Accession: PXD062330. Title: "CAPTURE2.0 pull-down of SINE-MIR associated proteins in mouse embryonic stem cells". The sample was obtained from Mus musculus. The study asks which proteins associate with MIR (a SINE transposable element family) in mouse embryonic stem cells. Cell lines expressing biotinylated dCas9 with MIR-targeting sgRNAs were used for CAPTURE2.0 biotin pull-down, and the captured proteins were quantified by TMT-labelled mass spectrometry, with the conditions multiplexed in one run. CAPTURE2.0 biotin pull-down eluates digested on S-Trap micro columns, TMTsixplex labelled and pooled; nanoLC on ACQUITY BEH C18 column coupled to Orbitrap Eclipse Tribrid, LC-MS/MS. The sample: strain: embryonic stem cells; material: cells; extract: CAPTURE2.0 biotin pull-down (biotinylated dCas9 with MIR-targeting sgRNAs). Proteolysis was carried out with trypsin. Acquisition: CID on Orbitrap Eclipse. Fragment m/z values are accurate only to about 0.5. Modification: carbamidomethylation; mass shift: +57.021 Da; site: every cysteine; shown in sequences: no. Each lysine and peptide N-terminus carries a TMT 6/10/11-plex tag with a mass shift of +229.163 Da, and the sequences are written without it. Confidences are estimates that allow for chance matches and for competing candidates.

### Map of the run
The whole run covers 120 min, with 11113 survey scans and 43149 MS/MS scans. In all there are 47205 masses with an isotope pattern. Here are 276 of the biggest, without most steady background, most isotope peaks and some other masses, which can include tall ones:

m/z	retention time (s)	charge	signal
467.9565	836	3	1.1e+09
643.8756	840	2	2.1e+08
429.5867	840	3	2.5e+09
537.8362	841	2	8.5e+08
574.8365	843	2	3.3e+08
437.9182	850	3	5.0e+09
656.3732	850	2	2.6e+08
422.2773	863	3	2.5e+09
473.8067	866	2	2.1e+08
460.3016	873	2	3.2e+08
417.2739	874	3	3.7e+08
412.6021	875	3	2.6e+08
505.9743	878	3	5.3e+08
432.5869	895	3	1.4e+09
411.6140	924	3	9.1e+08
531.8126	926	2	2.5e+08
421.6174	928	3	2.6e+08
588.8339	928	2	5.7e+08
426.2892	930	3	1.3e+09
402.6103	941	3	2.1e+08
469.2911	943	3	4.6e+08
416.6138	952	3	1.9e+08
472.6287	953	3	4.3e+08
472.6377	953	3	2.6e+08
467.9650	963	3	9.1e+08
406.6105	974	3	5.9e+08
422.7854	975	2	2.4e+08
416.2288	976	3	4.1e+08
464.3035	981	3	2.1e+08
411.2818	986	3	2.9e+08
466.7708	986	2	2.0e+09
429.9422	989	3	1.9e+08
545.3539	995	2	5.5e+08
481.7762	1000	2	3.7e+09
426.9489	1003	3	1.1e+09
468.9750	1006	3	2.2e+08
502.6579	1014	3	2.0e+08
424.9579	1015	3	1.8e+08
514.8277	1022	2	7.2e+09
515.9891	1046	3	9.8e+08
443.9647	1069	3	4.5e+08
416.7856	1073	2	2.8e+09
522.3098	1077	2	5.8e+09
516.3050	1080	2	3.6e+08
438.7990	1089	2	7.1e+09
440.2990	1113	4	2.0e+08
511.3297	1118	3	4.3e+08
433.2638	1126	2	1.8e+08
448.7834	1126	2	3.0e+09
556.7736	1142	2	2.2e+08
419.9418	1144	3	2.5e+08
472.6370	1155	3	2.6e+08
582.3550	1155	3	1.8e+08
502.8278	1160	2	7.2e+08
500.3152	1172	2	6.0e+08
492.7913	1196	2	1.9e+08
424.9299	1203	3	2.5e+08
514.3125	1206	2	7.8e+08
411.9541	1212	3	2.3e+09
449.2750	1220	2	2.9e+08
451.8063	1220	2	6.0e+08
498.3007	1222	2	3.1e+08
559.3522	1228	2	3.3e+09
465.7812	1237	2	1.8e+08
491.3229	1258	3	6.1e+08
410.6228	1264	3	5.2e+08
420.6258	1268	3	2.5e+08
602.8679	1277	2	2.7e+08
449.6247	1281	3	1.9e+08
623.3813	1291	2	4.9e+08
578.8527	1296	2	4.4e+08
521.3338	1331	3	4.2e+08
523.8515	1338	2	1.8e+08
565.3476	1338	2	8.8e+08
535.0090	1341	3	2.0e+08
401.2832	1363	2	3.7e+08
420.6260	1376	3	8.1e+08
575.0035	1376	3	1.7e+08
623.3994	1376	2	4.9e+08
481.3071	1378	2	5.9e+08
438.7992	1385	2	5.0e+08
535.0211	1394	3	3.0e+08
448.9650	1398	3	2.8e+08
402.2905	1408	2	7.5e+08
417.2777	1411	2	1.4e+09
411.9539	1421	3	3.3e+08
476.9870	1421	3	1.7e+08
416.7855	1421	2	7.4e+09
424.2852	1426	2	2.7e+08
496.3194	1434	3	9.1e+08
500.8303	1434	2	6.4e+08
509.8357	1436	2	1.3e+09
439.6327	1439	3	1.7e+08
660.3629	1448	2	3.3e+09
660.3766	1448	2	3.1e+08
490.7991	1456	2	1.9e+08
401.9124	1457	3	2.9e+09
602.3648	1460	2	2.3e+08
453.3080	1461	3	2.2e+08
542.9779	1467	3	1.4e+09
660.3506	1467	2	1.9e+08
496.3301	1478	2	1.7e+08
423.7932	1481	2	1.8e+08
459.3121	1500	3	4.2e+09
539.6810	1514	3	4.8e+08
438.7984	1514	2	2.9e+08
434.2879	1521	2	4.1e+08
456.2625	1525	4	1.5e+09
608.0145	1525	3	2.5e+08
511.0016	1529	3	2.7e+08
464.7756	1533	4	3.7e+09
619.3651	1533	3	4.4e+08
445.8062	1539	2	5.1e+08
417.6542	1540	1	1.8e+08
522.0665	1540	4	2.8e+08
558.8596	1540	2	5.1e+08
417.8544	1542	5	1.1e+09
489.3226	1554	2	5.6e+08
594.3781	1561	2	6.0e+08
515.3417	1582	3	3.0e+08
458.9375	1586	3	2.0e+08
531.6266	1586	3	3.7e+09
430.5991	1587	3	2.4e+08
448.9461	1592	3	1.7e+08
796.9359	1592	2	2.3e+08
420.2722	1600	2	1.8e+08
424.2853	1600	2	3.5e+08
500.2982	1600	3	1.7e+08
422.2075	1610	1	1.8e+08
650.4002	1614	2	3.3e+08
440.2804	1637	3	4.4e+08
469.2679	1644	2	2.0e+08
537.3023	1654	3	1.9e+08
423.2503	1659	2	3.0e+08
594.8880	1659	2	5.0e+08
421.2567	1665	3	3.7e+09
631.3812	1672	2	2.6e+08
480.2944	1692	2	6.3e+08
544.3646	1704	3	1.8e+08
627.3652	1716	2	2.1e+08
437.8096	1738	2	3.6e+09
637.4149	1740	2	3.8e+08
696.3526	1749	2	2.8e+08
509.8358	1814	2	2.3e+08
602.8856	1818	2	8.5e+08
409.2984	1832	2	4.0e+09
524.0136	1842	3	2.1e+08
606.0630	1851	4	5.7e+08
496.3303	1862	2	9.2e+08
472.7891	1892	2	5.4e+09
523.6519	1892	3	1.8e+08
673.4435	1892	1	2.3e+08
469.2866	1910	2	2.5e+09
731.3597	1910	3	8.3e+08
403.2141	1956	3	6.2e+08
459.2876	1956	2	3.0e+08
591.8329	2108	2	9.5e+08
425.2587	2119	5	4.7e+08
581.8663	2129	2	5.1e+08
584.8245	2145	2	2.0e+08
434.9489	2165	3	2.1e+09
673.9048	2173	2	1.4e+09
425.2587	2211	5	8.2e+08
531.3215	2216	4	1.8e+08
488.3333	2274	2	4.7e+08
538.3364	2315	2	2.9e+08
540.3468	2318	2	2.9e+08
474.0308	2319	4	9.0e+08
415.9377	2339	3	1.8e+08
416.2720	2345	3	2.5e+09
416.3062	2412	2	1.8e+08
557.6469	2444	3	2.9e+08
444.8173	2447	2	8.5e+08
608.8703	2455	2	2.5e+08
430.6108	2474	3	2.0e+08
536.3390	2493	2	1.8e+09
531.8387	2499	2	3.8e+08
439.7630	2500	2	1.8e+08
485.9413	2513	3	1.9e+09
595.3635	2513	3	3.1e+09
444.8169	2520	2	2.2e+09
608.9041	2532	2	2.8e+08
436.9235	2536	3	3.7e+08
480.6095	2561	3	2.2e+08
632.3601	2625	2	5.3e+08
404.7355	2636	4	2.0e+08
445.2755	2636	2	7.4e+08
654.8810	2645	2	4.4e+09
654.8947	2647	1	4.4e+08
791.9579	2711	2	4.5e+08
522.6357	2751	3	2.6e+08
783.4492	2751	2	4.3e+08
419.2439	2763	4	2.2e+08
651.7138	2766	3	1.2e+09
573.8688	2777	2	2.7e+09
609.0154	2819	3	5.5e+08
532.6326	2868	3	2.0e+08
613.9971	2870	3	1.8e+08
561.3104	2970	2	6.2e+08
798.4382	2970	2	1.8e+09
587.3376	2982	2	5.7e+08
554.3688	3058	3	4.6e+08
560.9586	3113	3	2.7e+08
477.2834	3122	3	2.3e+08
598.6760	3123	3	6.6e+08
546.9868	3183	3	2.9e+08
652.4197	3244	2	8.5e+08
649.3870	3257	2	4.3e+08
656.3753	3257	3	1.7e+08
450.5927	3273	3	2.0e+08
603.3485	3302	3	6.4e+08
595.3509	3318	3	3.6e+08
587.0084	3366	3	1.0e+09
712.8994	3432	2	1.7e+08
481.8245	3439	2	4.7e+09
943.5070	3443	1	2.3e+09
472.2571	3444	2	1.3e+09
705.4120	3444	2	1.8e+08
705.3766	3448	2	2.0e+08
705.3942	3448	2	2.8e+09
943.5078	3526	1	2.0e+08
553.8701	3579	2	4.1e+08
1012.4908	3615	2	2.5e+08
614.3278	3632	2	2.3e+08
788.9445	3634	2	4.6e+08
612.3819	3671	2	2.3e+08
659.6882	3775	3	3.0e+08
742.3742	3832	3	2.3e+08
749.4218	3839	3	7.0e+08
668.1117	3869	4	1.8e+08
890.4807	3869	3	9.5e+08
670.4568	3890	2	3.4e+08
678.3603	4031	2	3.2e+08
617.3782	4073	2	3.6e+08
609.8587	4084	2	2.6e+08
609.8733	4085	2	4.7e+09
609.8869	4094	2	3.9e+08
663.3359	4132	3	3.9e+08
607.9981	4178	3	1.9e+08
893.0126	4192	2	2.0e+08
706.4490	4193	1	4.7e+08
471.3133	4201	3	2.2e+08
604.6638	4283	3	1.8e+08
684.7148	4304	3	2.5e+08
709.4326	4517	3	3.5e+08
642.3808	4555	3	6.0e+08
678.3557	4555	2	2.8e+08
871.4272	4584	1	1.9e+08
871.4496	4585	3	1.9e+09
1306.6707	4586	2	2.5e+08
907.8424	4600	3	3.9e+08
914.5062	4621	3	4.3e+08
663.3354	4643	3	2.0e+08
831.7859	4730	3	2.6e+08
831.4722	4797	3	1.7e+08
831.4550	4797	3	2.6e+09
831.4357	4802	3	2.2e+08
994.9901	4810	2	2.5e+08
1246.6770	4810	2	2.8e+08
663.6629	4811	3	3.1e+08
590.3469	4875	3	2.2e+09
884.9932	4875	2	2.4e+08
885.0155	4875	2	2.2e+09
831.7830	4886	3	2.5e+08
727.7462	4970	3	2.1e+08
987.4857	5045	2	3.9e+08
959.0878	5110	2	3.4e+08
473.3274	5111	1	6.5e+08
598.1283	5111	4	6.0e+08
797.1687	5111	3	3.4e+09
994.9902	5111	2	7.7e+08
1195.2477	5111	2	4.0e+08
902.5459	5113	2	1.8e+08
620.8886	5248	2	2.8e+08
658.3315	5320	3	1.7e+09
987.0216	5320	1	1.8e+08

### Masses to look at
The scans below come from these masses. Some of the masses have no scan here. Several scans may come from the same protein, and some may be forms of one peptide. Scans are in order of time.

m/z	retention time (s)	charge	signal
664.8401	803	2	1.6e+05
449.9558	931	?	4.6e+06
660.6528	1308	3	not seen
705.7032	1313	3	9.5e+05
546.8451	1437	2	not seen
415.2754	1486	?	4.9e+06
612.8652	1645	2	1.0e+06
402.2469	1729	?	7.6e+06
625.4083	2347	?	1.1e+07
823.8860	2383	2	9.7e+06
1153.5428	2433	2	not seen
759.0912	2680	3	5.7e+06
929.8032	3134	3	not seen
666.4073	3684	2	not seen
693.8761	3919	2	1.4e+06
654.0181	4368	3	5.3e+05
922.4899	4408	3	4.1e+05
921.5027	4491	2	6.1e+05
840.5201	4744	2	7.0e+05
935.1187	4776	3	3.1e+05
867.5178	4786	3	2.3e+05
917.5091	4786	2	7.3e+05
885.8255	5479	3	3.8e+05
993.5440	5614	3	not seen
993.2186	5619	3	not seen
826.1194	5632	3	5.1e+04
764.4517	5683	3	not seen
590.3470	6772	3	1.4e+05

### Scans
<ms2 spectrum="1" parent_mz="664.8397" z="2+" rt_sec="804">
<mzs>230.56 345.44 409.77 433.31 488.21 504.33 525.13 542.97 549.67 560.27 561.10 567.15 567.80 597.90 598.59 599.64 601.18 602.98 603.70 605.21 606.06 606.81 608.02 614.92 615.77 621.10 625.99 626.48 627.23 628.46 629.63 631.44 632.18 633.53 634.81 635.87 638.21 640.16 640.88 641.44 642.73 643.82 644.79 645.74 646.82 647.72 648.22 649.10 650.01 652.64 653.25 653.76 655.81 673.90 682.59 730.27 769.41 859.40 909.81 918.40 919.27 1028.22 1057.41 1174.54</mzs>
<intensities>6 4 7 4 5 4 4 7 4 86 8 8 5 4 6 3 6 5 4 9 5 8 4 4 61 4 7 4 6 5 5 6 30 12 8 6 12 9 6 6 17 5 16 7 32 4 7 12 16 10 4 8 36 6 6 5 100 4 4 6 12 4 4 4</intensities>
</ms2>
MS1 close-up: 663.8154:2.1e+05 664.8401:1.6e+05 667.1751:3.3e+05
Peak annotations:
y7+ 615.77
y9+ +PG 769.41
b4+ 560.27
b11+ 1057.41
precursor-H2O++ 655.81
b4+ isotope 561.10
Candidate sequences:
* ASGDPGAGGASPR | 0.75

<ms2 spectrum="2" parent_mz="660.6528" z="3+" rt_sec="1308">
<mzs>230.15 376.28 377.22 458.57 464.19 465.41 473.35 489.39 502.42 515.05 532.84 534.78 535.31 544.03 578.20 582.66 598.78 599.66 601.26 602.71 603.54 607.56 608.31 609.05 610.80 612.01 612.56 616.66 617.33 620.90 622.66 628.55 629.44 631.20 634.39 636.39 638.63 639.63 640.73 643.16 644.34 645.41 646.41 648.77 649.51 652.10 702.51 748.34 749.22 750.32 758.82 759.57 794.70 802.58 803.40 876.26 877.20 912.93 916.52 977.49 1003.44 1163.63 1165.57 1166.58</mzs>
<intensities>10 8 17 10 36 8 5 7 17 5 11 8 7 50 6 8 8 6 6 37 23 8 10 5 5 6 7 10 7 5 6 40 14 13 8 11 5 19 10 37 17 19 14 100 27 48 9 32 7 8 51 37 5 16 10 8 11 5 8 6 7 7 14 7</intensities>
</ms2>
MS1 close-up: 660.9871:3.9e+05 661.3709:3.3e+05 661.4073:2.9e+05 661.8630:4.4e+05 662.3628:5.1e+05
Peak annotations:
y3+ +SDR 377.22
y4+ +S 464.19
y7+ +GNI 748.34
y8+ +Q 876.26
y9+ +T 977.49
y9++ 489.39
y10++ +S 532.84
b6+ 916.52
b7+ +S 1003.44
b7++ 502.42
b9++ +TQ 616.66
b11++ +GN 702.51
b12++ +I 758.82
b8-H2O++ 544.03
b10-H2O++ 636.39
b13++ or y15-H2O++ 802.58
y7+ isotope 749.22
Candidate sequences:
* EINSDQSTQGNISSDR | 0.90

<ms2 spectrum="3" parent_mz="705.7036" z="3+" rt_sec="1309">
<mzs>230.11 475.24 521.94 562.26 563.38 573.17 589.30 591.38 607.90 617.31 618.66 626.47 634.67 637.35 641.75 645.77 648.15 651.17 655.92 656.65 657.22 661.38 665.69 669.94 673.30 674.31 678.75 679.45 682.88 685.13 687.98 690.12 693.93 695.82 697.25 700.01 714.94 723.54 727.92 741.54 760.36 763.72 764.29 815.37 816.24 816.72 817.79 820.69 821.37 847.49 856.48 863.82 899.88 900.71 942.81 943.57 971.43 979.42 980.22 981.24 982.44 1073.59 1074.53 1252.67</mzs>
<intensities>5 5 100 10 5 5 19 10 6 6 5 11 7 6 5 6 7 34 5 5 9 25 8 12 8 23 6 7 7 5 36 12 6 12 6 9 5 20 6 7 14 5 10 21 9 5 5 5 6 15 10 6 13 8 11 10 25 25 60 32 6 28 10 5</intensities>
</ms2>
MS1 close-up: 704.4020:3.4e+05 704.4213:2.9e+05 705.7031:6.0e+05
Peak annotations:
y6+ 589.30
y8+ +PE 815.37
y9+ +R 971.43
y10++ +A 521.94
y14++ 727.92
y16++ +SV 821.37
y17++ +A 856.48
y18++ +S 899.88
b3+ +SSA 475.24
b4+ +S 562.26
b5+ +V 661.38
b6+ +V 760.36
b7+ +S 847.49
b9+ +PE 1073.59
b11++ +AR 651.17
b13++ +PE 764.29
b17++ 942.81
b4+ isotope 563.38
y8+ isotope 816.24
b9+ isotope 1074.53
Candidate sequences:
* SSASVVSPEARPEAQSAGR | 0.99

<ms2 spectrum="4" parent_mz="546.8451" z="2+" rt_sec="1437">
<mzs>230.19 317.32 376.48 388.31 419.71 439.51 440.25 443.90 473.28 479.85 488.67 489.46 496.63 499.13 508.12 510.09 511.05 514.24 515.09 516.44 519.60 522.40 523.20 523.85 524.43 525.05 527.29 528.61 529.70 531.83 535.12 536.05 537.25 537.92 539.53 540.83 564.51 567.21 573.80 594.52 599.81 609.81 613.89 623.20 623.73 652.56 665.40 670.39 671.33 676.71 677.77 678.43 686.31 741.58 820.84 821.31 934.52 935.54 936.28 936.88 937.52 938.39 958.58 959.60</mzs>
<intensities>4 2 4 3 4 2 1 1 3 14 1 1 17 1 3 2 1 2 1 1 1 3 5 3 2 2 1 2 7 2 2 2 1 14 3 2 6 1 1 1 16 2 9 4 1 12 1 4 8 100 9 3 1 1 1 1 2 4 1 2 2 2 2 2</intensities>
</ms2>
Peak annotations: none
Candidate sequences: no reliable match

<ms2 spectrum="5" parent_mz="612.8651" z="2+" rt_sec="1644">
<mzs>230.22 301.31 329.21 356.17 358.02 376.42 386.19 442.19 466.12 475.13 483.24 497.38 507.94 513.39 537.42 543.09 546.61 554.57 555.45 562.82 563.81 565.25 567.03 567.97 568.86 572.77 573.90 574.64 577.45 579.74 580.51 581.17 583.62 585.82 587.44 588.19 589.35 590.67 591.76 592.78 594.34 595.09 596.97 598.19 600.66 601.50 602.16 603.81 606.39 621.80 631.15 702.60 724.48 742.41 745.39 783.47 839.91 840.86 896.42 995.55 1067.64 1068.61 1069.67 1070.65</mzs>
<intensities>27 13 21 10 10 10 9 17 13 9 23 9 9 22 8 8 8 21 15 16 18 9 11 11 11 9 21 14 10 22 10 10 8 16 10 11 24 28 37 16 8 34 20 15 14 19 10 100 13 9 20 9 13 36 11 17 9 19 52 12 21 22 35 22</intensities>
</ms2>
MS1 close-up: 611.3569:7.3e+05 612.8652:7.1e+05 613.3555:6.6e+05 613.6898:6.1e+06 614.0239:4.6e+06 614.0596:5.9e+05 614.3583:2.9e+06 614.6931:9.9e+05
Peak annotations:
y4+ 386.19
y5+ +P 483.24
y8+ +ATQ 783.47
y9+ +L 896.42
b2+ +VL 442.19
b3+ +A 513.39
b5+ +TQ 742.41
b5-H2O+ 724.48
a1+ 301.31
y3+ or b1+ 329.21
precursor-H2O++ 603.81
Candidate sequences:
* VLATQPGPGR | 0.99

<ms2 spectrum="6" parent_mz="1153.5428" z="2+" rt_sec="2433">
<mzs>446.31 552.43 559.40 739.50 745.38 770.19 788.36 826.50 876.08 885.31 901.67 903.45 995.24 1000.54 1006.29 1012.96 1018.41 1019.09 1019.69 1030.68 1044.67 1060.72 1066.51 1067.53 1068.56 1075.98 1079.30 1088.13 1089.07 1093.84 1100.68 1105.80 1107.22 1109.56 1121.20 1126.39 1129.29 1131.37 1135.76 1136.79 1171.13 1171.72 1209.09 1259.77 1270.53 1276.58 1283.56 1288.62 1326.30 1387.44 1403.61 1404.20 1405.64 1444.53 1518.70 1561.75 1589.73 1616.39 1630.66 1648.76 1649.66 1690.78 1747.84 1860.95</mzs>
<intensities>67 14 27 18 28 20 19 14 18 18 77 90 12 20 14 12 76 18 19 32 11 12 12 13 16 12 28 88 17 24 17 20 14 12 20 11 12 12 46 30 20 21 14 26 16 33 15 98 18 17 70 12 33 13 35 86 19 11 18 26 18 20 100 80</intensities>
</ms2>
Peak annotations:
y4+ 446.31
y7+ +SPD 745.38
y9+ +GV 901.67
y10+ +E 1030.68
y12+ +EE 1288.62
y13+ +D 1403.61
y14+ +D 1518.70
y15+ +A 1589.73
y16+ +T 1690.78
y17+ +G 1747.84
b3+ +SIE 559.40
b6+ +GTA 788.36
b7+ +D 903.45
b8+ +D 1018.41
b10+ +EE 1276.58
b11+ +E 1405.64
b13+ +GV 1561.75
b14+ +S 1648.76
b16+ +PD 1860.95
y8-H2O+ 826.50
b8-H2O+ 1000.54
b14+ isotope 1649.66
Candidate sequences:
* SIEGTADDEEEGVSPDSAIR | 0.99

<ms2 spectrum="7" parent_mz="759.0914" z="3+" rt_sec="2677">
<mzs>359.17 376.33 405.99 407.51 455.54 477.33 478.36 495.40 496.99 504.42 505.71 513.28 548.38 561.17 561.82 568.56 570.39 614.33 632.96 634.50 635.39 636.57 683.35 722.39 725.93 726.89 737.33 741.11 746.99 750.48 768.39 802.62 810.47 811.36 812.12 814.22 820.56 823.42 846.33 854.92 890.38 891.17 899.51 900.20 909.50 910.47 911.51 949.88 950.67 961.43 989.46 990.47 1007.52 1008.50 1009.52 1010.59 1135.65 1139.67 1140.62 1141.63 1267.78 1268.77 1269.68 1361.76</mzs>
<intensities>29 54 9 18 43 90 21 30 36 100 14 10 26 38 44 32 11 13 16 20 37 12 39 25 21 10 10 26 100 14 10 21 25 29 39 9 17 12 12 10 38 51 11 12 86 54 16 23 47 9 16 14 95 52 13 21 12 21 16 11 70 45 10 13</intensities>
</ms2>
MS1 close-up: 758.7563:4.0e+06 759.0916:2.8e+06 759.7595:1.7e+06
Peak annotations: none
Candidate sequences: not identified

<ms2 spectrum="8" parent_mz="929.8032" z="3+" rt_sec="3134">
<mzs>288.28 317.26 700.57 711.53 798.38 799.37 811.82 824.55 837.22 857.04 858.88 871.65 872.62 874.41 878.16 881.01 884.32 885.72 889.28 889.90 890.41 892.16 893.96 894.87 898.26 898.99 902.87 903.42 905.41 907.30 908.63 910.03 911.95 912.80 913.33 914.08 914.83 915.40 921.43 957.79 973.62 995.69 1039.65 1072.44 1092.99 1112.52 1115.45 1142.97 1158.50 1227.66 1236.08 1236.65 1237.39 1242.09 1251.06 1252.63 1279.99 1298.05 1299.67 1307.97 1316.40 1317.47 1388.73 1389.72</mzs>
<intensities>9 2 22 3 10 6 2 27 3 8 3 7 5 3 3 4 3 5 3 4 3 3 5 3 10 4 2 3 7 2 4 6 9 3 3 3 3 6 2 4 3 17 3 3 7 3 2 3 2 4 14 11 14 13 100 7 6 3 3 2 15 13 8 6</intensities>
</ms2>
Peak annotations:
y2+ +LR 288.28
y6+ 798.38
y7+ +D 913.33
y9++ +KE 700.57
y12++ +PTD 857.04
y14++ +NS 957.79
y19++ 1236.08
y19+++ 824.55
b1+ +S 317.26
b5+ 711.53
b6+ +Y 874.41
b11+ 1388.73
b14++ +KED 995.69
b18++ 1251.06
b18-NH3++ or b18-H2O++ 1242.09
y6+ isotope 799.37
b11+ isotope 1389.72
Candidate sequences:
* SPPTVYNSPTDKEDYMTDLR | 0.90

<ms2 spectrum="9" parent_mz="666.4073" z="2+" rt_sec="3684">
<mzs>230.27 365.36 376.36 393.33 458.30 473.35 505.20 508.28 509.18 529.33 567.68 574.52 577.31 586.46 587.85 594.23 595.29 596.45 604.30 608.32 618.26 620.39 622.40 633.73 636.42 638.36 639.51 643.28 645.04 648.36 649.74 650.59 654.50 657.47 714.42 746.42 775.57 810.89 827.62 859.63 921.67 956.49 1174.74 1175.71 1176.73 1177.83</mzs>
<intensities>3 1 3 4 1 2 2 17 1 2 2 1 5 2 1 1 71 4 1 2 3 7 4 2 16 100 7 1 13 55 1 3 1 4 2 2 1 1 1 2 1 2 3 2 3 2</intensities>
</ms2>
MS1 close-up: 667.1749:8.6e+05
Peak annotations:
y1+ +K 376.36
y3+ +LE 618.26
y4+ +Q 746.42
y5+ +I 859.63
b3+ +GWI 586.46
b6+ +QLE 956.49
precursor-H2O++ 657.47
Candidate sequences:
* GWIQLEK | 0.90

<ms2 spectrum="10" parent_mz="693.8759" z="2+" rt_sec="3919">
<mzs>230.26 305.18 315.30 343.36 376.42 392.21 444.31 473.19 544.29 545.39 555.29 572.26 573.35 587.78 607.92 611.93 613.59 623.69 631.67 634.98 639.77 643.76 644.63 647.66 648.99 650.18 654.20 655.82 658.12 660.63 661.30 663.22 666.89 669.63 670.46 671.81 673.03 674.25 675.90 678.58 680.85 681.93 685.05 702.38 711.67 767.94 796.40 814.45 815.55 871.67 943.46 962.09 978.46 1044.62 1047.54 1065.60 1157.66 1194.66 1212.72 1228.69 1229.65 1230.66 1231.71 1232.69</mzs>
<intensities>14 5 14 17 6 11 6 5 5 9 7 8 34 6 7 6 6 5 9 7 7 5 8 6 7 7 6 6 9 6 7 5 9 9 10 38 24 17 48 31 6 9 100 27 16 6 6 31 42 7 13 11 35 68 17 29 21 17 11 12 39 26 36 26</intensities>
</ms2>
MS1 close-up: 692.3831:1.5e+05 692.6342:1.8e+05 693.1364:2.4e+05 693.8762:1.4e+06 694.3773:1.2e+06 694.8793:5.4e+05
Peak annotations:
y4+ 572.26
y6+ +EL 814.45
y7+ +E 943.46
y8+ +T 1044.62
b2+ +LT 444.31
b3+ +E 573.35
b4+ +E 702.38
b5+ +L 815.55
b6+ +Y 978.46
b7+ +S 1065.60
b8+ +F 1212.72
y2-NH3+ 305.18
y3-NH3+ 392.21
y6-H2O+ 796.40
b7-H2O+ 1047.54
b8-H2O+ 1194.66
a1+ 315.30
a3+ 545.39
b1+ or y5++ 343.36
precursor-H2O++ 685.05
Candidate sequences:
* LTEELYSFR | 0.99

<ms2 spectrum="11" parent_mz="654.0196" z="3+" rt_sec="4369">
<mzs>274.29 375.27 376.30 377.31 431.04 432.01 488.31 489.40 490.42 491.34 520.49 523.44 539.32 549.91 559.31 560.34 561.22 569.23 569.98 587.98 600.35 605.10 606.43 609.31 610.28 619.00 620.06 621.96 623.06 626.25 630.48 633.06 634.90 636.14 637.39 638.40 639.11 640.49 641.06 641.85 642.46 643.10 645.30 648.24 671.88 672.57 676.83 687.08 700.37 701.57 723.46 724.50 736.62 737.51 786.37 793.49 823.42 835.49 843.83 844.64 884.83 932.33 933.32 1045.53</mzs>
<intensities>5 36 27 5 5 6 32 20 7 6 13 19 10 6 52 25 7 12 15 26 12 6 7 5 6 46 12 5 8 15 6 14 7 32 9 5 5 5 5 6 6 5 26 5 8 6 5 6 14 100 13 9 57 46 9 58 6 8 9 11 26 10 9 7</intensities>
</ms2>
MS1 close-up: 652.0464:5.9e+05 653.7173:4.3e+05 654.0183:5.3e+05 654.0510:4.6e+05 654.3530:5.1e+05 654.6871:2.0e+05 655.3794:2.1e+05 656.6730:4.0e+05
Peak annotations:
y2+ +VR 274.29
y3+ +T 375.27
y4+ +I 488.31
y6+ +IA 672.57
y7+ +N 786.37
b6+ 932.33
b7+ +L 1045.53
b7++ 523.44
b8++ +E 587.98
b9++ +N 645.30
b11++ +IA 736.62
b12++ +I 793.49
b13++ +T 843.83
y5+ or b3+ 559.31
y12++ or b10++ 701.57
Candidate sequences:
* DITEEDLENIAITVR | 0.99

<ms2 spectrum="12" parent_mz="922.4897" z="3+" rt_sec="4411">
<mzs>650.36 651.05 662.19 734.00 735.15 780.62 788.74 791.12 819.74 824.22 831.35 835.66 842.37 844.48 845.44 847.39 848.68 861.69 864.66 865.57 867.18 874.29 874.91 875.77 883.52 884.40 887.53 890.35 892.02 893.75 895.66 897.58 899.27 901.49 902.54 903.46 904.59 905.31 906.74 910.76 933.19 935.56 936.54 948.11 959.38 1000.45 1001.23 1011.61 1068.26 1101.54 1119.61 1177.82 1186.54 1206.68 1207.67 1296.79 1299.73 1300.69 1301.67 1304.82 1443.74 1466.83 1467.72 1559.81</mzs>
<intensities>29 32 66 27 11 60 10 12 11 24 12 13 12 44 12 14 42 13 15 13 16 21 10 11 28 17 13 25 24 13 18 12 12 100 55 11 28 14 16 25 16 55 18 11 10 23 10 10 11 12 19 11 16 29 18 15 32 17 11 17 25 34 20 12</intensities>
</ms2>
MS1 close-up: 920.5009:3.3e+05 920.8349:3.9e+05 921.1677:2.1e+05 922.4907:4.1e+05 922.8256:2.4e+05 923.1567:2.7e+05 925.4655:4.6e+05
Peak annotations:
y8+ 844.48
y9+ +G 901.49
y10+ +V 1000.45
y11+ +T 1101.54
y13+ +PT 1299.73
y13++ 650.36
y15+ +PY 1559.81
y15++ 780.62
b6+ 848.68
b7+ +S 935.56
b9+ +PS 1119.61
b10+ +S 1206.68
b12+ +PY 1466.83
b12++ 734.00
b16++ 933.19
y16++ or b14-H2O++ 824.22
b15++ or y9-H2O+ 883.52
y8+ isotope 845.44
y9+ isotope 902.54
b7+ isotope 936.54
b10+ isotope 1207.67
y13+ isotope 1300.69
b12+ isotope 1467.72
Candidate sequences:
* LASFSLSPSSPYPTTVGPVESSGLR | 0.90

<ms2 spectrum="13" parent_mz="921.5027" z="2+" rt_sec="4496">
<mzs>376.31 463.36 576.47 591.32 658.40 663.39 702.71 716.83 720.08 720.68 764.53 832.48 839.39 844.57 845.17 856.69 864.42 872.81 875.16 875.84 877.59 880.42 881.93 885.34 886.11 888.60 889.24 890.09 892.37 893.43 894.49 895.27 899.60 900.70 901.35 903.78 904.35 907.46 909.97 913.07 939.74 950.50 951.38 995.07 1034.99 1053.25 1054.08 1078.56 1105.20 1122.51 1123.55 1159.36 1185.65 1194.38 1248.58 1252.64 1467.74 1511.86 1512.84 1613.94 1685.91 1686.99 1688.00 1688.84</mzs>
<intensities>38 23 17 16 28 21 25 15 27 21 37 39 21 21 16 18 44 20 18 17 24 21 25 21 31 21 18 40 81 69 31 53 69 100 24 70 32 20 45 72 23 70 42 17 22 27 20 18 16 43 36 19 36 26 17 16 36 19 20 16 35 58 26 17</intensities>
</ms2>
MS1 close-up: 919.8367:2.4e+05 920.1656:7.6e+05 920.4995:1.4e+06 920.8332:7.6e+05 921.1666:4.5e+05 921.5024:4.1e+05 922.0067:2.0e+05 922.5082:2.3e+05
Peak annotations:
y1+ +K 376.31
y2+ +S 463.36
y3+ +L 576.47
y4+ +S 663.39
y5+ +T 764.53
y6+ +W 950.50
y8+ +GD 1122.51
y11+ +FLE 1511.86
b3+ +TFL 591.32
b6+ +EGD 892.37
b7+ +W 1078.56
b9-H2O+ 1248.58
y6+ isotope 951.38
y8+ isotope 1123.55
y11+ isotope 1512.84
Candidate sequences:
* TFLEGDWTSLSK | 0.99

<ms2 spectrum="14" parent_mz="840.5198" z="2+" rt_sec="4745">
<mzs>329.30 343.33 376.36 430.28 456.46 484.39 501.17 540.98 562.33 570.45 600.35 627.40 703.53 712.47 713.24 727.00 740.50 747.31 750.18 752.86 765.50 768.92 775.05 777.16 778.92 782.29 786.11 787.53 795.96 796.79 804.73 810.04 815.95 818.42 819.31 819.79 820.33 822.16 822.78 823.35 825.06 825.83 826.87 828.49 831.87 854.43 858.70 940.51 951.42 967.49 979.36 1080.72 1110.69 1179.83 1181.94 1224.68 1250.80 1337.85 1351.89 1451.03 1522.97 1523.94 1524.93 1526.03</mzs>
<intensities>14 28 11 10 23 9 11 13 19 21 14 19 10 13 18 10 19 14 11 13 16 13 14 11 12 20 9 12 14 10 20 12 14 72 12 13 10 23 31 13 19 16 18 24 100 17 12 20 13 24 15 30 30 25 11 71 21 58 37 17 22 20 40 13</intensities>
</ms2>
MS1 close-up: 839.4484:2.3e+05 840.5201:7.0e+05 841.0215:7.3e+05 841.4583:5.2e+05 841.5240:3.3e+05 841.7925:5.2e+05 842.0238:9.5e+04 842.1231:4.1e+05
Peak annotations:
y3+ +PGR 329.30
y4+ +T 430.28
y5+ +A 501.17
y6+ +V 600.35
y9+ +NII 940.51
y11+ +GI 1110.69
y12+ +N 1224.68
y13+ +L 1337.85
b1+ +L 343.33
b2+ +L 456.46
b3+ +N 570.45
b4+ +G 627.40
b5+ +I 740.50
b6+ +N 854.43
b7+ +I 967.49
b8+ +I 1080.72
b9+ +V 1179.83
b10+ +A 1250.80
b11+ +T 1351.89
a5+ 712.47
precursor-H2O++ 831.87
Candidate sequences:
* LLNGINIIVATPGR | 0.99

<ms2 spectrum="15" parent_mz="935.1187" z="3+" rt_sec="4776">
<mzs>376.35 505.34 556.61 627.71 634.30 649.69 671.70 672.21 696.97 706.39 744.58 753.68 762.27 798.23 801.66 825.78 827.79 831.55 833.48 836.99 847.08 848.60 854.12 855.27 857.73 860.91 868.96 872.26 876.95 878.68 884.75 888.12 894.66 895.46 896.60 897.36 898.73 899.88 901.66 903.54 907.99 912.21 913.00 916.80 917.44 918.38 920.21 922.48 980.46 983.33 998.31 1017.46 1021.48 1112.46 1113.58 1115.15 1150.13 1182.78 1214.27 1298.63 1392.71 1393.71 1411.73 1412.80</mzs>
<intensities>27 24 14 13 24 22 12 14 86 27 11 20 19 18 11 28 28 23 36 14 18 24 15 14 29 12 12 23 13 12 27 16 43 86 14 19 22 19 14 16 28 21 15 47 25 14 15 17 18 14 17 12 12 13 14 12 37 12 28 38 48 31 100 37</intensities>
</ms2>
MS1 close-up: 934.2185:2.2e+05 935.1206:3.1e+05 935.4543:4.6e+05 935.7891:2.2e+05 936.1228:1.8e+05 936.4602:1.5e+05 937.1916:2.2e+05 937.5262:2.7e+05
Peak annotations:
y1+ +K 376.35
y2+ +E 505.34
y3+ +E 634.30
y5+ +AQ 833.48
y6+ +F 980.46
y9+ +PEW 1392.71
y9++ 696.97
y10++ +L 753.68
b7+ 1112.46
b9+ +GE 1298.63
b10+ +L 1411.73
b10++ 706.39
b15++ 1021.48
b17++ +QE 1150.13
b13-H2O++ 903.54
y9+ isotope 1393.71
b10+ isotope 1412.80
Candidate sequences:
* YAFNEEEGELPEWFAQEEK | 0.99

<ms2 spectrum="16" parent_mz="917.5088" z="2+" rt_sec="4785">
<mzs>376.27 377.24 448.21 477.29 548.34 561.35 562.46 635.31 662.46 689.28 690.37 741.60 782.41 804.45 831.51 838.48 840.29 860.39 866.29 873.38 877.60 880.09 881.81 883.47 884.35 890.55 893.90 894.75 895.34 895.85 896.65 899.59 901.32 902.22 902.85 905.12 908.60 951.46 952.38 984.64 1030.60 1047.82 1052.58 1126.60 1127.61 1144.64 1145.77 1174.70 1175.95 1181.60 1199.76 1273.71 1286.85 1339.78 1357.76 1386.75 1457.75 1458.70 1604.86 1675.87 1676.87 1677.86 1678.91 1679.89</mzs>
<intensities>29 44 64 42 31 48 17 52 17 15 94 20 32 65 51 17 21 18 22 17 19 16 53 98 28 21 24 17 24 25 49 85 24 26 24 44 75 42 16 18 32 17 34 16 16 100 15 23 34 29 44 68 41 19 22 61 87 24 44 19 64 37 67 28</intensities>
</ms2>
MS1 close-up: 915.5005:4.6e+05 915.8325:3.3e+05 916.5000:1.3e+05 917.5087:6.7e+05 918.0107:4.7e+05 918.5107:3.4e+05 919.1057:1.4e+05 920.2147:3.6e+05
Peak annotations:
y1+ +K 376.27
y2+ +T 477.29
y3+ +A 548.34
y4+ +S 635.31
y5+ +F 782.41
y6+ +T 883.47
y7+ +F 1030.60
y8+ +N 1144.64
y9+ +E 1273.71
y10+ +L 1386.75
y11+ +A 1457.75
b1+ +F 377.24
b2+ +A 448.21
b3+ +L 561.35
b4+ +E 690.37
b5+ +N 804.45
b6+ +F 951.46
b7+ +T 1052.58
b8+ +F 1199.76
b10+ +SA 1357.76
y8-H2O+ 1126.60
y8-NH3+ 1127.61
b8-H2O+ 1181.60
b10-H2O+ 1339.78
a4+ 662.46
precursor-H2O++ 908.60
b3+ isotope 562.46
y6+ isotope 884.35
b6+ isotope 952.38
y8+ isotope 1145.77
Candidate sequences:
* FALENFTFSATK | 0.99

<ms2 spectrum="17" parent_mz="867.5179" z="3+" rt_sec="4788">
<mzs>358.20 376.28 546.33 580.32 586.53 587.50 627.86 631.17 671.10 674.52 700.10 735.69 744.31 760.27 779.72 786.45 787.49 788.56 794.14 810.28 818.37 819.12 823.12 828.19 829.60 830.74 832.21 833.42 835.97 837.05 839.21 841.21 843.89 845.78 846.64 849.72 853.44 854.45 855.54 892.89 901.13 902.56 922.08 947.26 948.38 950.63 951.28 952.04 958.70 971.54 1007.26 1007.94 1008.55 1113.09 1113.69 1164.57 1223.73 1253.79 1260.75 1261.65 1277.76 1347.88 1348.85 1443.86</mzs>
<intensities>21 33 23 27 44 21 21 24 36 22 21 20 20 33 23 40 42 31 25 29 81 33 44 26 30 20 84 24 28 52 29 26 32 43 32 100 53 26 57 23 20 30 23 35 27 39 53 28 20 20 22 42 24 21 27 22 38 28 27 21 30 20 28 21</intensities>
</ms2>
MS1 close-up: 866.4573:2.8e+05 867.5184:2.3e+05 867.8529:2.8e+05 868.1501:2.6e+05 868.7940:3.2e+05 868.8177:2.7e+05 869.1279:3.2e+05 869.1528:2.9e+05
Peak annotations:
y1+ +K 376.28
y3+ +GL 546.33
y10+ 1253.79
y10++ 627.86
y11++ +S 671.10
b10+ 1260.75
b10++ 631.17
b11+ +S 1347.88
b11++ 674.52
b20++ 1113.09
y1-H2O+ 358.20
y7+ or b17++ 971.54
b10+ isotope 1261.65
Candidate sequences:
* YTVAPTSLVVSPGQQALLGLK | 0.70

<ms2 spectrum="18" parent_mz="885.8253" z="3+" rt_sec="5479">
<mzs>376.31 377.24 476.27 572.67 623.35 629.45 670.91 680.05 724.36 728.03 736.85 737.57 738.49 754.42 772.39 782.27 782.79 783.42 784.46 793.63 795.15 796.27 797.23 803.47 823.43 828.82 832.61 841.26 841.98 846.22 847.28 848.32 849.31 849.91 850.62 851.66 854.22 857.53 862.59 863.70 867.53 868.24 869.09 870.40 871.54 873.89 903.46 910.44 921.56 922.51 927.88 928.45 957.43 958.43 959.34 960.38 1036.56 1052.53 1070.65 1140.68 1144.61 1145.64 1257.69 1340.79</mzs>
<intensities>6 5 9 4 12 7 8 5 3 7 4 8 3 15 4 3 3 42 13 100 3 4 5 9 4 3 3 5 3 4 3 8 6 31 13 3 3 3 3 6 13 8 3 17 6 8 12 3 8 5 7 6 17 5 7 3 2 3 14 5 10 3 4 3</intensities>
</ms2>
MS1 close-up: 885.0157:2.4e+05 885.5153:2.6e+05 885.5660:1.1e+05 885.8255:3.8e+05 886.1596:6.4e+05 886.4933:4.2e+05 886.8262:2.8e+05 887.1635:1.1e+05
Peak annotations:
y1+ +K 376.31
y4+ +PYF 783.42
y5+ +S 870.40
y6+ +S 957.43
y7+ +L 1070.65
b5+ 803.47
b8+ +PMI 1144.61
b9+ +L 1257.69
b9++ 629.45
b10++ +T 680.05
b11++ +N 736.85
b12++ +I 793.63
b13++ +L 849.91
b18++ 1140.68
y4+ isotope 784.46
y5+ isotope 871.54
y6+ isotope 958.43
b8+ isotope 1145.64
Candidate sequences:
* TMNLNPMILTNILSSPYFK | 0.90

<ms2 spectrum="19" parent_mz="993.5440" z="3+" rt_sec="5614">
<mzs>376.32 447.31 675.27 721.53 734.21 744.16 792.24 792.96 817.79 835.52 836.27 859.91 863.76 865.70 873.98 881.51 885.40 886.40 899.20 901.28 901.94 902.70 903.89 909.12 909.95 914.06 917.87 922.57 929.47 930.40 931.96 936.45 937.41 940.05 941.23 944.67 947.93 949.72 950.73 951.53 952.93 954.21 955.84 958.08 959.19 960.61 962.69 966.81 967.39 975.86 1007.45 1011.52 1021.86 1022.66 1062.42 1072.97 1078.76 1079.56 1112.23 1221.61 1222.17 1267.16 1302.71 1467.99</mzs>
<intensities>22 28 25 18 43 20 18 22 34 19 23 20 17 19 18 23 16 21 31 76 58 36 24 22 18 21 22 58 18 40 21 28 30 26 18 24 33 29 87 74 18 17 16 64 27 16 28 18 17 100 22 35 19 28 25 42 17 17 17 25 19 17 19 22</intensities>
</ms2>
Peak annotations:
y1+ +K 376.32
y2+ +A 447.31
y5+ +DCI 835.52
y6+ +T 936.45
y7+ +A 1007.45
y8+ +A 1078.76
b6+ 886.40
b15++ 901.28
b19++ 1072.97
Candidate sequences:
* AQ[+0.9840]FVPLPVSVSVEFAVAATDCIAK | 0.25
* AQFVPLPVSVSVEFAVAATDCIAK picked at isotope +1 | 0.05

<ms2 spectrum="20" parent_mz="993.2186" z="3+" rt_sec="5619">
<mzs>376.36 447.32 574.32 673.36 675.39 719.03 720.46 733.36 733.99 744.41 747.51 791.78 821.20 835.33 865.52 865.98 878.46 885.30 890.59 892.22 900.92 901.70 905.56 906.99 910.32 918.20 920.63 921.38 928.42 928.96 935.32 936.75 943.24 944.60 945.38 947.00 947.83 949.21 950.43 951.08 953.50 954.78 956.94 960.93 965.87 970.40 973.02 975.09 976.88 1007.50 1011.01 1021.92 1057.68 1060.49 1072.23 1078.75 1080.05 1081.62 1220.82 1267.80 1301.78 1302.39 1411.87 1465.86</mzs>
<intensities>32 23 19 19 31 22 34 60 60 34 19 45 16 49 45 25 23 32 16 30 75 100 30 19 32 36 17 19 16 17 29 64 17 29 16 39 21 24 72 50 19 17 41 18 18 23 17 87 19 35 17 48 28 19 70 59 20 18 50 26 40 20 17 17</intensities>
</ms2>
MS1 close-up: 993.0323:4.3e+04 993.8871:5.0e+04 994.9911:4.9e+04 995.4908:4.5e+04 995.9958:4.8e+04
Peak annotations:
y1+ +K 376.36
y2+ +A 447.32
y4+ +CI 720.46
y5+ +D 835.33
y6+ +T 936.75
y7+ +A 1007.50
y8+ +A 1078.75
y15++ 905.56
y16++ +S 949.21
b4+ 675.39
b8+ 1081.62
b10+ +SV 1267.80
b13++ +SVE 791.78
b14++ +F 865.52
b15++ +A 900.92
b16++ +V 950.43
b18++ +AA 1021.92
b19++ +T 1072.23
b23++ 1301.78
b15-H2O++ 892.22
Candidate sequences:
* AQFVPLPVSVSVEFAVAATDCIAK | 0.99

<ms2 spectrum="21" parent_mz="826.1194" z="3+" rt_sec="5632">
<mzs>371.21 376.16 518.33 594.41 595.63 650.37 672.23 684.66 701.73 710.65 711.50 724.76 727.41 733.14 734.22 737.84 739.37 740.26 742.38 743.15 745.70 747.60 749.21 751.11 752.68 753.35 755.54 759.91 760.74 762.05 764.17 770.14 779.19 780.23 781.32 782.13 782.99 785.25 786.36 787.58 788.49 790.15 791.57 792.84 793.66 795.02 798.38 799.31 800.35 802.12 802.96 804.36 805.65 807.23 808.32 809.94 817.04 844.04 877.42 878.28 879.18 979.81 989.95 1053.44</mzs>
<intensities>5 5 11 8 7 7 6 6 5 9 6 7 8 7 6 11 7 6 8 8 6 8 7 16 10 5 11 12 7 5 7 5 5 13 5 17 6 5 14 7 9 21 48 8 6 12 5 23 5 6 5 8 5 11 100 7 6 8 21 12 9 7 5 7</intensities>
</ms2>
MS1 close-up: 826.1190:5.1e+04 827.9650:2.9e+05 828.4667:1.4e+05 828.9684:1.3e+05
Peak annotations:
y3+ +PVR 371.21
y4+ +F 518.33
y6+ +DF 780.23
y7+ +P 877.42
y12++ 710.65
b10++ 650.37
b12++ +NS 751.11
b13-H2O++ 791.57
y6+ isotope 781.32
y7+ isotope 878.28
Candidate sequences:
* AM[+15.9949]LAQLLAELNSVPDFFPVR | 0.90

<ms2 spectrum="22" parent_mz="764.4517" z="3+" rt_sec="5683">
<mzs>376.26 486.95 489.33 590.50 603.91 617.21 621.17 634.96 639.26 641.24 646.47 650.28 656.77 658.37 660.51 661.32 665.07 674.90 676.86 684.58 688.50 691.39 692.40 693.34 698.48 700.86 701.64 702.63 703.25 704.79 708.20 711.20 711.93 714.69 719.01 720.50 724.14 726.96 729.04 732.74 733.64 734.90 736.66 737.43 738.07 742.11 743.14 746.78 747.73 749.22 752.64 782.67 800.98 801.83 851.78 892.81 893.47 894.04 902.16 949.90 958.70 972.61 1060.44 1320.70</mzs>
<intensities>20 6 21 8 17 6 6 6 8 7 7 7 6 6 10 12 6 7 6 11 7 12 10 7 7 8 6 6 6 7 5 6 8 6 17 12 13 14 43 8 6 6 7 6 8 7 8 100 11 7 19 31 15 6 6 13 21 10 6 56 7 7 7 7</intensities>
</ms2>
Peak annotations:
y1+ +K 376.26
y2+ +L 489.33
y3+ +T 590.50
y4+ +T 691.39
y7+ +PLA 972.61
y7++ 486.95
y10++ +YFL 698.48
y11++ +T 749.22
b8++ 603.91
b9++ +L 660.51
b12++ +PLA 800.98
b14++ +TT 902.16
b15++ +L 958.70
b15-H2O++ 949.90
Candidate sequences:
* LGFFTTYFLPLATTLK | 0.90

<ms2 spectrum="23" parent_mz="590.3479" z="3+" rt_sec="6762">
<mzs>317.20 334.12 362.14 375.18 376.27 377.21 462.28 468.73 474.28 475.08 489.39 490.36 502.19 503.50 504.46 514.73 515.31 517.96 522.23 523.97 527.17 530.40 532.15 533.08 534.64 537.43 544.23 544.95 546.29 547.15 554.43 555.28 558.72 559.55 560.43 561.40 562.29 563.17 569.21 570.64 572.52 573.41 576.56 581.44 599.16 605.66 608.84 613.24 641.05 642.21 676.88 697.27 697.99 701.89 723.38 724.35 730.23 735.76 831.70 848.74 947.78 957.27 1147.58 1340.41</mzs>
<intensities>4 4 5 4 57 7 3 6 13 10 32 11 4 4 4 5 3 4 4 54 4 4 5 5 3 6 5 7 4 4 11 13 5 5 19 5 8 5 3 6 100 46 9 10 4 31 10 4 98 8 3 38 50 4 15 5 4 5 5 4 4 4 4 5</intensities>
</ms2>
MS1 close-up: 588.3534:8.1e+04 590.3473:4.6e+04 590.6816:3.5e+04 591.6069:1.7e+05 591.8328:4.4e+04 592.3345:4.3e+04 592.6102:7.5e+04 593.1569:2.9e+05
Peak annotations: none
Candidate sequences: no peptide assigned

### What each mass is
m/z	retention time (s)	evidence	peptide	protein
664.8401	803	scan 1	ASGDPGAGGASPR (uncertain)	Rbm15b, if the peptide is right
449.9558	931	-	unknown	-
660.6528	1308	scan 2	EINSDQSTQGNISSDR	Pds5a
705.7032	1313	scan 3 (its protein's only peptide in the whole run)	SSASVVSPEARPEAQSAGR	Ezhip (rests on one peptide)
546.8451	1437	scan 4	unknown	-
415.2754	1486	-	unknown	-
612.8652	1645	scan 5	VLATQPGPGR	Rrp12
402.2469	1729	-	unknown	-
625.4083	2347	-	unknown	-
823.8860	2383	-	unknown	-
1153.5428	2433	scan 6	SIEGTADDEEEGVSPDSAIR	Pds5a
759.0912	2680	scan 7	unknown	-
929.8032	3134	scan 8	SPPTVYNSPTDKEDYMTDLR	Tmem209
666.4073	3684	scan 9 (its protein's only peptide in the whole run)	GWIQLEK	Lcor (rests on one peptide)
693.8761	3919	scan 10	LTEELYSFR	Cdca7l
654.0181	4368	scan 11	DITEEDLENIAITVR	Cdca7l
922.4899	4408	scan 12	LASFSLSPSSPYPTTVGPVESSGLR	Tmem209
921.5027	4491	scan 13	TFLEGDWTSLSK	Rbm15b
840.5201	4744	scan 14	LLNGINIIVATPGR	Ddx18
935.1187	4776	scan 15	YAFNEEEGELPEWFAQEEK	Ftsj3
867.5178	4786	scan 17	YTVAPTSLVVSPGQQALLGLK (uncertain)	Tmem209, if the peptide is right
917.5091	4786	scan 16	FALENFTFSATK	Cdca7l
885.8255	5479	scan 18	TMNLNPMILTNILSSPYFK	Prpf38b
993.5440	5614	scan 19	AQ[+0.9840]FVPLPVSVSVEFAVAATDCIAK (only a guess)	AHSG of Bos taurus, a contaminant, if the peptide is right
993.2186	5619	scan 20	AQFVPLPVSVSVEFAVAATDCIAK	AHSG of Bos taurus, a contaminant
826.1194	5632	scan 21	AM[+15.9949]LAQLLAELNSVPDFFPVR	Cdca7l
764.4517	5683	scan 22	LGFFTTYFLPLATTLK	Rrp12
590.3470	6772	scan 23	unknown	-

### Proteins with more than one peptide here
- Scans 2 and 6: 2 peptides of Sister chromatid cohesion protein PDS5 homolog A (Pds5a, Q6A026). These scans cover residues 637-656 and 1219-1234 of its 1332 residues.
- Scans 5 and 22: 2 peptides of RRP12-like protein (Rrp12, Q6P5B0). These scans cover residues 583-598 and 1128-1137 of its 1295 residues.
- Scans 8 and 12: 2 peptides of Transmembrane protein 209 (Tmem209, Q8BRG8). These scans cover residues 192-216 and 221-240 of its 561 residues. Scan 17 may belong here too.
- Scans 10, 11, 16 and 21: 4 peptides of Cell division cycle-associated 7-like protein (Cdca7l, Q922M5). These scans cover residues 214-233, 269-289 and 315-329 of its 438 residues.